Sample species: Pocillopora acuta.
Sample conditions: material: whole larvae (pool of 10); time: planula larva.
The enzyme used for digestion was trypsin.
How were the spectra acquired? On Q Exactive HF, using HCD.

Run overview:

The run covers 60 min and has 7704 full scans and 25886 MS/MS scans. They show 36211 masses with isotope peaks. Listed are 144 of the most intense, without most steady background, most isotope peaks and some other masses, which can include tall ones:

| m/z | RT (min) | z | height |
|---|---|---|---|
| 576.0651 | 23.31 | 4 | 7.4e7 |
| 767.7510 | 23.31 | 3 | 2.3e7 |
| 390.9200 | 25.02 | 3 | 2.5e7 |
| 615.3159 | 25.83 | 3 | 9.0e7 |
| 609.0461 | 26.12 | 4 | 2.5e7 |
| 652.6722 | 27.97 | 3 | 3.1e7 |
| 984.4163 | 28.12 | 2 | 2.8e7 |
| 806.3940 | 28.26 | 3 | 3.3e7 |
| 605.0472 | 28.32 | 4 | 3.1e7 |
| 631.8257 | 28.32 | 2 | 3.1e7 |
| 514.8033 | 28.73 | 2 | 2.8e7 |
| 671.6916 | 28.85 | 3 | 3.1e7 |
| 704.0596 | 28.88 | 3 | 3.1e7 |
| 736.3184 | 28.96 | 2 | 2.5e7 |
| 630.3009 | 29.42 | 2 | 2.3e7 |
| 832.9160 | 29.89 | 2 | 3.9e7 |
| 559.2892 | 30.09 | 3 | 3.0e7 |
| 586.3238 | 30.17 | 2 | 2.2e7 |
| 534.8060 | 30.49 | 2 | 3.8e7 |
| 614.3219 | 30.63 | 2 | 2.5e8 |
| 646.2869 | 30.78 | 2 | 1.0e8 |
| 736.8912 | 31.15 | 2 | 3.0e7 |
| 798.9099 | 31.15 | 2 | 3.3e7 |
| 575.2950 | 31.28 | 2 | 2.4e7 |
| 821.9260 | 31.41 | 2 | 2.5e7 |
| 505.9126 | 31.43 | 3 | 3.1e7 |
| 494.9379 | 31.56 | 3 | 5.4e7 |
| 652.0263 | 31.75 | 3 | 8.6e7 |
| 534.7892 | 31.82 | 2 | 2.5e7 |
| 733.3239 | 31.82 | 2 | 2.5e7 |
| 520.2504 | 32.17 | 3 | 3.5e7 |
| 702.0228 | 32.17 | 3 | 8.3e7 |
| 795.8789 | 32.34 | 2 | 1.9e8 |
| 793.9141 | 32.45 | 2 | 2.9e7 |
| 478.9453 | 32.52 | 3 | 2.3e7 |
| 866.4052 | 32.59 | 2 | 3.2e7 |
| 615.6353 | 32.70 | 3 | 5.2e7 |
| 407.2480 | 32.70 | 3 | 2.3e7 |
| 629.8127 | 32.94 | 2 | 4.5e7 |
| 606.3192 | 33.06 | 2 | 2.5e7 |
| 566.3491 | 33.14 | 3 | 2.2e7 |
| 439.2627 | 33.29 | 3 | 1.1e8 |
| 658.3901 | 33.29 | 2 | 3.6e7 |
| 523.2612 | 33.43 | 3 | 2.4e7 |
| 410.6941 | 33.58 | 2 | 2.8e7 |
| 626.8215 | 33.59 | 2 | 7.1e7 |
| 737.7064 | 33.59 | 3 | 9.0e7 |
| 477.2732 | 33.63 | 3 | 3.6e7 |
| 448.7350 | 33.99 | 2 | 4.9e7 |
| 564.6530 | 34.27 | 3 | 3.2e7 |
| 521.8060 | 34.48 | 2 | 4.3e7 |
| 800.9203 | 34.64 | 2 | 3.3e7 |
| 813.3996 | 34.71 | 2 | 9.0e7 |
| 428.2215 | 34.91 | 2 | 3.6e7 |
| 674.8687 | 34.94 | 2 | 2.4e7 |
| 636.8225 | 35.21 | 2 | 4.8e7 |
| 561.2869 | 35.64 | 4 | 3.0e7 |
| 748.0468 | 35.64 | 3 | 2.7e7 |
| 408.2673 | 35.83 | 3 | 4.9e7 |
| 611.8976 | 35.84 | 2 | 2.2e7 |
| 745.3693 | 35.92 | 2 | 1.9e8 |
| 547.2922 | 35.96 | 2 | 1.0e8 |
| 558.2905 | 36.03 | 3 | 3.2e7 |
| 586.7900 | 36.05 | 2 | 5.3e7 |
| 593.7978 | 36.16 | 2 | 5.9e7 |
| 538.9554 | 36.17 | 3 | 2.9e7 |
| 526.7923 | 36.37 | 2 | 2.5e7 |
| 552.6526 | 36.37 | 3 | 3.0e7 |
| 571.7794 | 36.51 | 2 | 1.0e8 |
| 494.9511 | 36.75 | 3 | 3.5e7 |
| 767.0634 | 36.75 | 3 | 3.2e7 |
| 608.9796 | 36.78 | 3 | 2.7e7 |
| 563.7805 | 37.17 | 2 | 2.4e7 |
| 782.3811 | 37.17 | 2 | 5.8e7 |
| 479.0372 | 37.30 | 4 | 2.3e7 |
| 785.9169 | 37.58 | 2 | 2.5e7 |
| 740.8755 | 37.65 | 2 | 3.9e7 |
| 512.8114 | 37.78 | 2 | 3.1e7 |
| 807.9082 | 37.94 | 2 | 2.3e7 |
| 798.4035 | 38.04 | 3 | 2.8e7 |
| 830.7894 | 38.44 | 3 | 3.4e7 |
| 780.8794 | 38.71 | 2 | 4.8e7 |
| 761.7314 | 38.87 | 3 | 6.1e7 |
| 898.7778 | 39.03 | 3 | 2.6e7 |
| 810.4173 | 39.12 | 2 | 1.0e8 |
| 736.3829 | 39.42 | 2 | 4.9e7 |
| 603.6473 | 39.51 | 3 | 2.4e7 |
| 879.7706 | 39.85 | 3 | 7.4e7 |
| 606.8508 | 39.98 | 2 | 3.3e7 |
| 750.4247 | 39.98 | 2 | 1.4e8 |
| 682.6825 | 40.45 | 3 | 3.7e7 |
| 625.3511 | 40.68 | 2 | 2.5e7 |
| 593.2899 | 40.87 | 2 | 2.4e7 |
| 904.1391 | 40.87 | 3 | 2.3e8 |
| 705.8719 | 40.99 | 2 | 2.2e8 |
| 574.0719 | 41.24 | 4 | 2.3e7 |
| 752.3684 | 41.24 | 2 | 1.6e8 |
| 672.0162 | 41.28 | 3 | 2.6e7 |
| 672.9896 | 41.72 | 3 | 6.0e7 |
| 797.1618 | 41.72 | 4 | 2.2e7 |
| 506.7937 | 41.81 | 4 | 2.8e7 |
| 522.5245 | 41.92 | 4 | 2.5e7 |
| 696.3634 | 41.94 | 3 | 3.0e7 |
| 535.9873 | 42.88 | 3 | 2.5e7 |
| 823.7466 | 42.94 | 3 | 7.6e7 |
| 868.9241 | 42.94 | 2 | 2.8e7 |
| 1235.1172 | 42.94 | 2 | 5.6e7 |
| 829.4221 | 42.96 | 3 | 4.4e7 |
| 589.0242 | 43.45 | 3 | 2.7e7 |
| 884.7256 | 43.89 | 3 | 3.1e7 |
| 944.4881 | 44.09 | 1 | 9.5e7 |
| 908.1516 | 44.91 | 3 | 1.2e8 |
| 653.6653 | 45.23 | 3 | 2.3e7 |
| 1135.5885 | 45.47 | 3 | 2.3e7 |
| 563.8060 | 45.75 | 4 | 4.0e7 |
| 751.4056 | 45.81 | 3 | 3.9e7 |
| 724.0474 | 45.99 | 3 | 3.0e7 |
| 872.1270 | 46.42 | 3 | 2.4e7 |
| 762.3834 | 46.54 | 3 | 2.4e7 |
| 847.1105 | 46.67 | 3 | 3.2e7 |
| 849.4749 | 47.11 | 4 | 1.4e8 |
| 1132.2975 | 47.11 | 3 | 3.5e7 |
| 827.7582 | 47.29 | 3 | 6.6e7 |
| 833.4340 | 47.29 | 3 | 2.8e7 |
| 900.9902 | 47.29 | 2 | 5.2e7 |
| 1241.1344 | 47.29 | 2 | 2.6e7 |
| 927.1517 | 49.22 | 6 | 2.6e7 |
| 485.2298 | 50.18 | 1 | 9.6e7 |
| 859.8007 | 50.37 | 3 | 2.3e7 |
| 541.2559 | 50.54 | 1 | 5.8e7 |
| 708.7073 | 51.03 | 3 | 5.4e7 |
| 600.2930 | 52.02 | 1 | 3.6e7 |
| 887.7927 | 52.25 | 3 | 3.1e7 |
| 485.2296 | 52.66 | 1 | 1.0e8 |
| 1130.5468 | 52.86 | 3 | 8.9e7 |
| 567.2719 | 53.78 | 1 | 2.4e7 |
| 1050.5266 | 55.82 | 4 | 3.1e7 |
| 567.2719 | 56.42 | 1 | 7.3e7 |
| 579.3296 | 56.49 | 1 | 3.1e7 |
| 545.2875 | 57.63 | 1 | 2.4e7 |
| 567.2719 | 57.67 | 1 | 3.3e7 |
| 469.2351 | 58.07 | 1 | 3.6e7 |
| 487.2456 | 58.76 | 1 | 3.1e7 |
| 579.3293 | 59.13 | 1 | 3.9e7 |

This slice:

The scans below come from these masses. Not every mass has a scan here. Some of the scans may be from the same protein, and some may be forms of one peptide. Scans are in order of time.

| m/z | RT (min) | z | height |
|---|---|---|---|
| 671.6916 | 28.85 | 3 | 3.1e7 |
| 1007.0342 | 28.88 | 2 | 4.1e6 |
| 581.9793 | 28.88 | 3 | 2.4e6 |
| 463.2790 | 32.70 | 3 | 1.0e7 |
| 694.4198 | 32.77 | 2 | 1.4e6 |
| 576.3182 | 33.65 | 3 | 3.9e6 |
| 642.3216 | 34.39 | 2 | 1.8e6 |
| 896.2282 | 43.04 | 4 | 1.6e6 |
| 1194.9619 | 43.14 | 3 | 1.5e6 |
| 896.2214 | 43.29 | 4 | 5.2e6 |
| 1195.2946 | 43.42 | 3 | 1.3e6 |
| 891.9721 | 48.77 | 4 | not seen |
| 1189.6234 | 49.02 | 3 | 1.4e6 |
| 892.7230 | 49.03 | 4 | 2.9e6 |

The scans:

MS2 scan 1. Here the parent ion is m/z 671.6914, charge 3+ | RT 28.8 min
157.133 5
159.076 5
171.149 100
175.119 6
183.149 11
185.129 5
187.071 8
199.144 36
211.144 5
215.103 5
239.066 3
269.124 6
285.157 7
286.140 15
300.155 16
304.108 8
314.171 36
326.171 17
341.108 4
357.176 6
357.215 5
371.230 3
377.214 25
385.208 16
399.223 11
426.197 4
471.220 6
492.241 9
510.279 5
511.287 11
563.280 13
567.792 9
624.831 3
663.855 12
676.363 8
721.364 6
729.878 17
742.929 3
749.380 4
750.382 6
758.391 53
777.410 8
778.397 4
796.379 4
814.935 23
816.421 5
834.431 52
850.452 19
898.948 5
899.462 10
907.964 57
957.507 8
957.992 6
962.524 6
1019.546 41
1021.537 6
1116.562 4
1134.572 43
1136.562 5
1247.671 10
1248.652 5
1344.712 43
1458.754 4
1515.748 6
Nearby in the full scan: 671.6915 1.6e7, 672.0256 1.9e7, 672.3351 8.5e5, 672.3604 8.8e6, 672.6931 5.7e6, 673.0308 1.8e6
Top candidate: VVDALGNPIDGKGTLADTTR (0.99)
Peak identities: AL-28 internal 157.133, GT internal 159.076, a2 171.149, y1 175.119, PI-28 internal 183.149, AL internal 185.129, DA internal 187.071, b2 199.144, PI internal 211.144, VD internal 215.103, GNP internal 269.124, LGN internal 285.157, VDA internal 286.140, DAL internal 300.155, b3 314.171, PID internal 326.171, DALG internal 357.176, a4 357.215, y3 377.214, b4 385.208, VDAL internal 399.223, y4 492.241, y10^2 510.279, PIDGK internal 511.287, y5 563.280, y11^2 567.792, y13-18^2 663.855, y6 676.363, y14-17^2 721.364, y14^2 729.878, b8-17 749.380, y15^2 758.391, y7 777.410, y16^2 814.935, y8-18 816.421, y8 834.431, y17^2 850.452, y18^2 907.964, y19^2 957.507, y9 962.524, y10 1019.546, y11-18 1116.562, y11 1134.572, y13 1344.712, y14 1458.754

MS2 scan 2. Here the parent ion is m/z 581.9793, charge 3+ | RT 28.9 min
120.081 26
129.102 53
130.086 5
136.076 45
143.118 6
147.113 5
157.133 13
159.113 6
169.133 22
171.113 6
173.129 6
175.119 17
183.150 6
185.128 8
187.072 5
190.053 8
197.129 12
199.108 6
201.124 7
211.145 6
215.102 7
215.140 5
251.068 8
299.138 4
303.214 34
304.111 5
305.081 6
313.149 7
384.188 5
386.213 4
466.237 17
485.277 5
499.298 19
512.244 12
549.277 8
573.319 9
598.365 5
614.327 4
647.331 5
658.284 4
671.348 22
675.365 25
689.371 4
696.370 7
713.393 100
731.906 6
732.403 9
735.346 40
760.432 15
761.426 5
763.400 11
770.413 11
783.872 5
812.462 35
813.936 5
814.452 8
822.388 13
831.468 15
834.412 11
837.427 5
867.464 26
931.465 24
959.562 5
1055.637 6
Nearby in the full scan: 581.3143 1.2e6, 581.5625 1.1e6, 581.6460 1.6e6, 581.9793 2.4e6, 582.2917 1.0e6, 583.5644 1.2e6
Top candidate: RTGAIVDVPVGEGM(ox)LGR isolated at M+1 (0.99)
Peak identities: y1 175.119, b4 386.213, y9^2 466.237, b5 499.298, y5 549.277, b6 598.365, y6-64 614.327, y7-64 671.348, b7-17 696.370, b7 713.393, y7 735.346, y8-64 770.413, b8 812.462, y8 834.412, y9-64 867.464, y9 931.465

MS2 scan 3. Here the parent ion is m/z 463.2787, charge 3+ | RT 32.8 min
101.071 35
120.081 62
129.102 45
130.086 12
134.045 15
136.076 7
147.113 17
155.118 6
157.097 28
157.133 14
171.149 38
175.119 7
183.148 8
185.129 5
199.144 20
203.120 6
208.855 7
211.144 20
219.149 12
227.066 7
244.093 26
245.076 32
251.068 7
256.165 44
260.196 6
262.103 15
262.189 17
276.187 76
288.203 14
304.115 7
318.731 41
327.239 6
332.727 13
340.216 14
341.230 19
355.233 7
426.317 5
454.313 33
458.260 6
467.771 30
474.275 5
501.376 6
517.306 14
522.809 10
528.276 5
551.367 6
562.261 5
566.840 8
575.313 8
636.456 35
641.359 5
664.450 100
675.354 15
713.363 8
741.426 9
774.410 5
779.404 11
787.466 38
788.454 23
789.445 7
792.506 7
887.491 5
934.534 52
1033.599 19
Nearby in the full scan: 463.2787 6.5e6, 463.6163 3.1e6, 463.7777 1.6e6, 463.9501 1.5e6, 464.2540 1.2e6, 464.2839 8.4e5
Top candidate: VGVVVFGNDKLIK (0.99)
Peak identities: Imm-F 120.081, a2 129.102, y1-17 130.086, y1 147.113, b2 157.097, b3 256.165, y2 260.196, a4 327.239, b4 355.233, y8^2 467.771, y4 501.376, y9^2 517.306, y10^2 566.840, y7 787.466, y8 934.534, y9 1033.599

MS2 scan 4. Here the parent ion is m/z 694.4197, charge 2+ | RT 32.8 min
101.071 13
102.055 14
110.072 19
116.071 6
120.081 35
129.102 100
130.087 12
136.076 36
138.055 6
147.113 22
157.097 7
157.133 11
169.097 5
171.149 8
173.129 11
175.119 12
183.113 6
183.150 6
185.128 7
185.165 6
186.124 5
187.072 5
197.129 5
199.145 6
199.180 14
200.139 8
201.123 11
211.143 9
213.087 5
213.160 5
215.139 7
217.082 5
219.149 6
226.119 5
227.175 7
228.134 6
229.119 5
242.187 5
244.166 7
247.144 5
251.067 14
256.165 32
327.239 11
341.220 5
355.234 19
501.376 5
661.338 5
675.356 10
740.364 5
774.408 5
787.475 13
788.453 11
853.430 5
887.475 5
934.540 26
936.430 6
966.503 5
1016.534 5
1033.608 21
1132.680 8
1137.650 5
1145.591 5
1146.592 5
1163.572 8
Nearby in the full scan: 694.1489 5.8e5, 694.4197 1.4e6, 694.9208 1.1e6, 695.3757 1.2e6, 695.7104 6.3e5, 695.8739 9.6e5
The same neutral mass as scan 3, at another charge and at about the same time. Shared peaks include scan 3's b2, b3, b4, y1, y4, y7, y8 and y9.
Top candidate: VGVVVFGNDKLIK (0.99)
Peak identities: Imm-F 120.081, a2 129.102, y1-17 130.087, y1 147.113, b2 157.097, VV-28 internal 171.149, VV internal 199.145, LI-28 internal 199.180, VF-28 internal 219.149, LI internal 227.175, y2-18 242.187, VF internal 247.144, b3 256.165, a4 327.239, b4 355.234, y4 501.376, y7 787.475, b9 887.475, y8 934.540, y9 1033.608, y10 1132.680

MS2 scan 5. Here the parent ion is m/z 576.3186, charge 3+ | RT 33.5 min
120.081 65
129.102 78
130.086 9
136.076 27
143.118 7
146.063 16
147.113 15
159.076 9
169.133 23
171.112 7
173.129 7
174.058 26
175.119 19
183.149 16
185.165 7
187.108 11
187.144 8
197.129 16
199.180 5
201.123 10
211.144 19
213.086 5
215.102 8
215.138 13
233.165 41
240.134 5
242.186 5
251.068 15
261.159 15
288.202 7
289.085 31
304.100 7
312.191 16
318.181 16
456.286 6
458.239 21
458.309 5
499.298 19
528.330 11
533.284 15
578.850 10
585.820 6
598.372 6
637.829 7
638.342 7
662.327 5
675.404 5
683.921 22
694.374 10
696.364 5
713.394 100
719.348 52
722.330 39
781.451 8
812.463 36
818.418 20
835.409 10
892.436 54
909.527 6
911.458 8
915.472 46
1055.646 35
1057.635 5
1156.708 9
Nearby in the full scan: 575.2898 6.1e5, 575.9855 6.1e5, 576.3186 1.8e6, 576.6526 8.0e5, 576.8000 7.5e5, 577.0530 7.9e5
Top candidate: RTGAIVDVPVGEGMLGR (0.90)
Peak identities: y1 175.119, y9^2 458.239, b5 499.298, y5 533.284, b6 598.372, y6 662.327, b7-17 696.364, b7 713.394, y7 719.348, b8 812.463, y8 818.418, y9 915.472

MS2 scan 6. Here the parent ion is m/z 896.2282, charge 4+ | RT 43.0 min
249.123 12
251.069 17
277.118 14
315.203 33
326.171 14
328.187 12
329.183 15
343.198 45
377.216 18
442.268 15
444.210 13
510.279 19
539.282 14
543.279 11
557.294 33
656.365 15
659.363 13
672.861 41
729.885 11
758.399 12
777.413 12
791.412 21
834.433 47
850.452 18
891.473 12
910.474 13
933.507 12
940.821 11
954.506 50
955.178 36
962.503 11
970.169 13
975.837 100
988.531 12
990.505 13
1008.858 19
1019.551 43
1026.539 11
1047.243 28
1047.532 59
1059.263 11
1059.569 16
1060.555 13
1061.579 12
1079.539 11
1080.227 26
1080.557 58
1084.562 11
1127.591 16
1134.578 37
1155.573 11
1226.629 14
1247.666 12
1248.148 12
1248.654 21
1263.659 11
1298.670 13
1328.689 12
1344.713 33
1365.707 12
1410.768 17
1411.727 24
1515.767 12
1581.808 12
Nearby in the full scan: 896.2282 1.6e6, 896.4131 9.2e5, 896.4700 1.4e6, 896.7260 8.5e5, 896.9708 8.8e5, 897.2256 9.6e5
Top candidate: TGAIVDVPVGEGM(ox)LGRVVDALGNPIDGKGTLADTTR isolated at M+1 (0.75); or TGAIVDVP(ox)VGEGMLGRVVDALGNPIDGKGTLADTTR isolated at M+1 (0.10)
Peak identities (first sequence): a4 315.203, PID internal 326.171, IVD internal 328.187, b4 343.198, y3 377.216, b5 442.268, y10^2 510.279, b6-18 539.282, b6 557.294, b7 656.365, y13^2 672.861, y14^2 729.885, y15^2 758.399, y7 777.413, y8 834.433, y17^2 850.452, y26^3 891.473, y27^3 910.474, y29^3 975.837, y30^3 1008.858, y10 1019.551, y32^3 1080.227, y32^3 isotope 1080.557, y11 1134.578, y12 1247.666, y25-17^2 1263.659, y13 1344.713, b28-17^2 1365.707, y15 1515.767

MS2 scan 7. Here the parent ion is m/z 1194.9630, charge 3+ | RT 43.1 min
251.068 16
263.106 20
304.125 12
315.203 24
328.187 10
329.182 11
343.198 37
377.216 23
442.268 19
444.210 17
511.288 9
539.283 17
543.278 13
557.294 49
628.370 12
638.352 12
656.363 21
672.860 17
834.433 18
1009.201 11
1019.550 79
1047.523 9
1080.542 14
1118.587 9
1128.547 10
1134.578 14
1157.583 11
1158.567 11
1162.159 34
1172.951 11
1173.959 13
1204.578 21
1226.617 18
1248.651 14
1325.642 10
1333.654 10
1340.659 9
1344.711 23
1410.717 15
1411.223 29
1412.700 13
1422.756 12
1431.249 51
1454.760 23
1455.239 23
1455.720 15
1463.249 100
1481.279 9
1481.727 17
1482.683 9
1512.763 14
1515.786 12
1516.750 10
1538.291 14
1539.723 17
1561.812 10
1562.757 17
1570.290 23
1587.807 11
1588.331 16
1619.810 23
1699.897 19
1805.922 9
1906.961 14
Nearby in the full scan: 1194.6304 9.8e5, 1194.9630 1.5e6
Top candidate: TGAIVDVPVGEGM(ox)LGRVVDALGNPIDGKGTLADTTR isolated at M+2 (0.85); or something else (0.15)
Peak identities: a4 315.203, IVD internal 328.187, b4 343.198, y3 377.216, b5 442.268, PIDGK internal 511.288, b6-18 539.283, b6 557.294, a7 628.370, b7-18 638.352, b7 656.363, y13^2 672.860, y8 834.433, y10 1019.550, y11 1134.578, y13 1344.711, b15 1412.700, y29-17^2 1454.760, y29^2 1463.249, y15 1515.786, y31-17^2 1561.812, y17 1699.897

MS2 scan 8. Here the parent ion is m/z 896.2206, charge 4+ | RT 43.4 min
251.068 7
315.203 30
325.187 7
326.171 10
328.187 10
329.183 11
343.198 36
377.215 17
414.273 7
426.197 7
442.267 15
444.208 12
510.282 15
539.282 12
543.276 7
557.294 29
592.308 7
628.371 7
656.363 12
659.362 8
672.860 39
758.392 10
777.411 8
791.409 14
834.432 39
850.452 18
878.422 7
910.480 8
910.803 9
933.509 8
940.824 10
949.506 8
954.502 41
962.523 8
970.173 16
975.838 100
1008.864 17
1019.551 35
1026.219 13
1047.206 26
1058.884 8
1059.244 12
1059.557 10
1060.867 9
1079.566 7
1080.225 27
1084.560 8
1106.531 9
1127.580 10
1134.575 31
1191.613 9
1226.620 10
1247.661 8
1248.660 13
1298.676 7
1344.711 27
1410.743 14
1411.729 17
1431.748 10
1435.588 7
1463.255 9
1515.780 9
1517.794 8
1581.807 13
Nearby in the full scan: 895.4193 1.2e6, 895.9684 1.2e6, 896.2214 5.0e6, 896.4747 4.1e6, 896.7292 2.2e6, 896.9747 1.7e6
Top candidate: TGAIVDVPVGEGM(ox)LGRVVDALGNPIDGKGTLADTTR isolated at M+1 (0.85); or something else (0.15)
Peak identities: a4 315.203, b4-18 325.187, PID internal 326.171, IVD internal 328.187, b4 343.198, y3 377.215, a5 414.273, b5 442.267, y10^2 510.282, b6-18 539.282, b6 557.294, a7 628.371, b7 656.363, y13^2 672.860, y15^2 758.392, y7 777.411, y8 834.432, y17^2 850.452, y9 962.523, y29^3 975.838, y30^3 1008.864, y10 1019.551, y31^3 1047.206, y32^3 1080.225, y11 1134.575, y12 1247.661, y12 isotope 1248.660, y13 1344.711, y29^2 1463.255, y15 1515.780

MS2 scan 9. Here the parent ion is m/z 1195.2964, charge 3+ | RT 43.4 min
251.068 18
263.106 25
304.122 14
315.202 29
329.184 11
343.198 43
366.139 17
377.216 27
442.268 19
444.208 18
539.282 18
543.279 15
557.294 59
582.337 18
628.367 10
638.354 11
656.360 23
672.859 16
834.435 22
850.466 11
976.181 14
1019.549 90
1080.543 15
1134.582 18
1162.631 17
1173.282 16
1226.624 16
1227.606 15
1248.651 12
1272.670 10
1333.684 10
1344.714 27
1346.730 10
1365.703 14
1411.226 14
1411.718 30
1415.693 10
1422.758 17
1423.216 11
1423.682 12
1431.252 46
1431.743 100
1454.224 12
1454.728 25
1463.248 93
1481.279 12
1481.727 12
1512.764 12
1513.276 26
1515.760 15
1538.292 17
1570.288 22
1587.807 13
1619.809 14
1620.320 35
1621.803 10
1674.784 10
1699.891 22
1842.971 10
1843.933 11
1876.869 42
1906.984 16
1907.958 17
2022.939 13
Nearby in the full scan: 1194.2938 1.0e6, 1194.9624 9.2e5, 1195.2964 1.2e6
Top candidate: TGAIVDVPVGEGM(ox)LGRVVDALGNPIDGKGTLADTTR isolated at M+3 (0.85); or something else (0.15)
Peak identities: a4 315.202, b4 343.198, y3 377.216, b5 442.268, b6-18 539.282, b6 557.294, a7 628.367, b7-18 638.354, b7 656.360, y13^2 672.859, y8 834.435, y17^2 850.466, y10 1019.549, y11 1134.582, b26-18^2 1272.670, y13 1344.714, b28-17^2 1365.703, y29-64^2 1431.252, y29-64^2 isotope 1431.743, y29-17^2 1454.728, y29^2 1463.248, y30^2 1512.764, y30^2 isotope 1513.276, y15 1515.760, y31^2 1570.288, y32^2 1619.809, y32^2 isotope 1620.320, y17 1699.891

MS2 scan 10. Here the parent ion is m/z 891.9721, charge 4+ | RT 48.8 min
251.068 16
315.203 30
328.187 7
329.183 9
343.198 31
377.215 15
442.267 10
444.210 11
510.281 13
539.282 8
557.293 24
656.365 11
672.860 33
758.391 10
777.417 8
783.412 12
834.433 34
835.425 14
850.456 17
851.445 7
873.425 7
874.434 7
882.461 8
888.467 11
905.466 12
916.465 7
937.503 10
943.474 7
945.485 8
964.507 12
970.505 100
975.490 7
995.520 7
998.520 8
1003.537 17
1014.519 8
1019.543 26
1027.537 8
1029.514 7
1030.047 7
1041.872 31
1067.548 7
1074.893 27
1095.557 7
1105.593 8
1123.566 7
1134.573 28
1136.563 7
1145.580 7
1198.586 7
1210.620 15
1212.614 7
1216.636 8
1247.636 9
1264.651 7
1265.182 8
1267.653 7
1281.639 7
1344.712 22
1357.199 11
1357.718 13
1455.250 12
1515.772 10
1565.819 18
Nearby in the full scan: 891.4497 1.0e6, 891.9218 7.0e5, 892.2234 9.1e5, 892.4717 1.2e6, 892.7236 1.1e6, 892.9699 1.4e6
Against scan 1, this peptide measures about 1551.81 Da heavier. Shared peaks include that scan's y7, y8, y10, y10^2, y11, y13, y15^2 and y17^2.
Top candidate: TGAIVDVPVGEGMLGRVVDALGNPIDGKGTLADTTR (0.90)
Peak identities: a4 315.203, IVD internal 328.187, b4 343.198, y3 377.215, b5 442.267, y10^2 510.281, b6-18 539.282, b6 557.293, b7 656.365, y13^2 672.860, y15^2 758.391, y7 777.417, y8 834.433, y17^2 850.456, y9-17 945.485, y29^3 970.505, y20-17^2 998.520, y30^3 1003.537, y10 1019.543, y31^3 1041.872, y32^3 1074.893, b12 1095.557, y11 1134.573, y12 1247.636, b26-18^2 1264.651, y13 1344.712, y27^2 1357.199, b28-17^2 1357.718, y29^2 1455.250, y15 1515.772

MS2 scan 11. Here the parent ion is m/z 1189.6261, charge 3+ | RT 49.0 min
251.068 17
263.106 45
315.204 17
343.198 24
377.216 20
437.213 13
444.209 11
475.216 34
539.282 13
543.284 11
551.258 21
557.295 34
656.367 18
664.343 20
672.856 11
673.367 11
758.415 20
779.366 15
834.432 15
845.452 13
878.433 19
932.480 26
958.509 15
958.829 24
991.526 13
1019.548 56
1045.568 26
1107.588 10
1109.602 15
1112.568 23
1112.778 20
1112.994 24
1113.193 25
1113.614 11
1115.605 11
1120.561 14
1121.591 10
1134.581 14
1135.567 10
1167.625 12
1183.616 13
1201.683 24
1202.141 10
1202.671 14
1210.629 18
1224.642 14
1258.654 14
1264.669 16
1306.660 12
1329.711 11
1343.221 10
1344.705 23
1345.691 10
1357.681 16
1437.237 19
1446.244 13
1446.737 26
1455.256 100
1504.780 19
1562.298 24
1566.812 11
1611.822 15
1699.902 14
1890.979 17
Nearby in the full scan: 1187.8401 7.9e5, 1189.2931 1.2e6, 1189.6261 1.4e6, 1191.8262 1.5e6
Top candidate: TGAIVDVPVGEGMLGRVVDALGNPIDGKGTLADTTR isolated at M+2 (0.90)
Peak identities: a4 315.204, b4 343.198, y3 377.216, y4-17 475.216, b6-18 539.282, b6 557.295, b7 656.367, y13-17^2 664.343, y13^2 672.856, y8 834.432, y10 1019.548, b22-17^2 1045.568, y22^2 1113.614, y11 1134.581, b26-18^2 1264.669, y13 1344.705, y29-18^2 1446.244, y29-17^2 1446.737, y29^2 1455.256, y30^2 1504.780, y31^2 1562.298, y32^2 1611.822, y17 1699.902

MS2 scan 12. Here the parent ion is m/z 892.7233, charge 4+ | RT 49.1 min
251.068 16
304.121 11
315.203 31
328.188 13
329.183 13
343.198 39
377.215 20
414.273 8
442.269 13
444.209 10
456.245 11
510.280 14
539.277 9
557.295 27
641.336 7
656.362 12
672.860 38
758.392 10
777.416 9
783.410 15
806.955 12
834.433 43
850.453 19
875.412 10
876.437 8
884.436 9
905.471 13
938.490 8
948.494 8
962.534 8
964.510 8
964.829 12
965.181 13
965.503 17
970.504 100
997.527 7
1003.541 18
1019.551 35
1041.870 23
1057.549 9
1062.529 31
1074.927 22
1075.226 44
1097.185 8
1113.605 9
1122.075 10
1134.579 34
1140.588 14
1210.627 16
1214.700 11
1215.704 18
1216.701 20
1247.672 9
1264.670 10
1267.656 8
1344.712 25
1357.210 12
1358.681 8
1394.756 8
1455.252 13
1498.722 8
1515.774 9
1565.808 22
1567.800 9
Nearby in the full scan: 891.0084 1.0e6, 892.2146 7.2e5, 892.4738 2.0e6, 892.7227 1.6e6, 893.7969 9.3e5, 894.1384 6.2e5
Top candidate: TGAIVDVPVGEGMLGRVVDALGNPIDGKGTLADTTR isolated at M+3 (0.90)
Peak identities: a4 315.203, IVD internal 328.188, b4 343.198, y3 377.215, a5 414.273, b5 442.269, y10^2 510.280, b6-18 539.277, b6 557.295, b7 656.362, y13^2 672.860, y15^2 758.392, y7 777.416, y8 834.433, y17^2 850.453, y19-18^2 948.494, y9 962.534, y29^3 970.504, y30^3 1003.541, y10 1019.551, y31^3 1041.870, y22^2 1113.605, y11 1134.579, y12 1247.672, b26-18^2 1264.670, y13 1344.712, y27^2 1357.210, b29^2 1394.756, y29^2 1455.252, y15 1515.774

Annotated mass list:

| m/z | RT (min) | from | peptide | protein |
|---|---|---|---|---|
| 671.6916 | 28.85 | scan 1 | VVDALGNPIDGKGTLADTTR | ATP synthase subunit alpha (A0AAU9VMV7) |
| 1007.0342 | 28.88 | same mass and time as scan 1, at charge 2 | VVDALGNPIDGKGTLADTTR | ATP synthase subunit alpha (A0AAU9VMV7) |
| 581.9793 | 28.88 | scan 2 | RTGAIVDVPVGEGM(ox)LGR isolated at M+1 | ATP synthase subunit alpha (A0AAU9VMV7) |
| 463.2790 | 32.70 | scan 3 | VGVVVFGNDKLIK | ATP synthase subunit alpha (A0AAU9VMV7) |
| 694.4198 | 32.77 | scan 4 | VGVVVFGNDKLIK | ATP synthase subunit alpha (A0AAU9VMV7) |
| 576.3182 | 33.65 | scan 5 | RTGAIVDVPVGEGMLGR | ATP synthase subunit alpha (A0AAU9VMV7) |
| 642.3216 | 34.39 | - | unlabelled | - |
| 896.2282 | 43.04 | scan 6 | TGAIVDVPVGEGM(ox)LGRVVDALGNPIDGKGTLADTTR isolated at M+1 (site uncertain) | ATP synthase subunit alpha (A0AAU9VMV7) |
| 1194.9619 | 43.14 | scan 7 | TGAIVDVPVGEGM(ox)LGRVVDALGNPIDGKGTLADTTR isolated at M+2 | ATP synthase subunit alpha (A0AAU9VMV7) |
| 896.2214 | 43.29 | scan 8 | TGAIVDVPVGEGM(ox)LGRVVDALGNPIDGKGTLADTTR isolated at M+1 | ATP synthase subunit alpha (A0AAU9VMV7) |
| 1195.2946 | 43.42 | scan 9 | TGAIVDVPVGEGM(ox)LGRVVDALGNPIDGKGTLADTTR isolated at M+3 | ATP synthase subunit alpha (A0AAU9VMV7) |
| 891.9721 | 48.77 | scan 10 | TGAIVDVPVGEGMLGRVVDALGNPIDGKGTLADTTR | ATP synthase subunit alpha (A0AAU9VMV7) |
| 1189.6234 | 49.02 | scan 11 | TGAIVDVPVGEGMLGRVVDALGNPIDGKGTLADTTR isolated at M+2 | ATP synthase subunit alpha (A0AAU9VMV7) |
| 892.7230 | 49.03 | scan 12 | TGAIVDVPVGEGMLGRVVDALGNPIDGKGTLADTTR isolated at M+3 | ATP synthase subunit alpha (A0AAU9VMV7) |

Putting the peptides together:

- Scans 1, 2, 3, 4, 5, 6, 7, 8, 9, 10, 11 and 12: 4 peptides of ATP synthase subunit alpha (PMEA_00011103, A0AAU9VMV7, Pocillopora meandrina). These scans cover residues 114-126 and 133-169 of its 552 residues.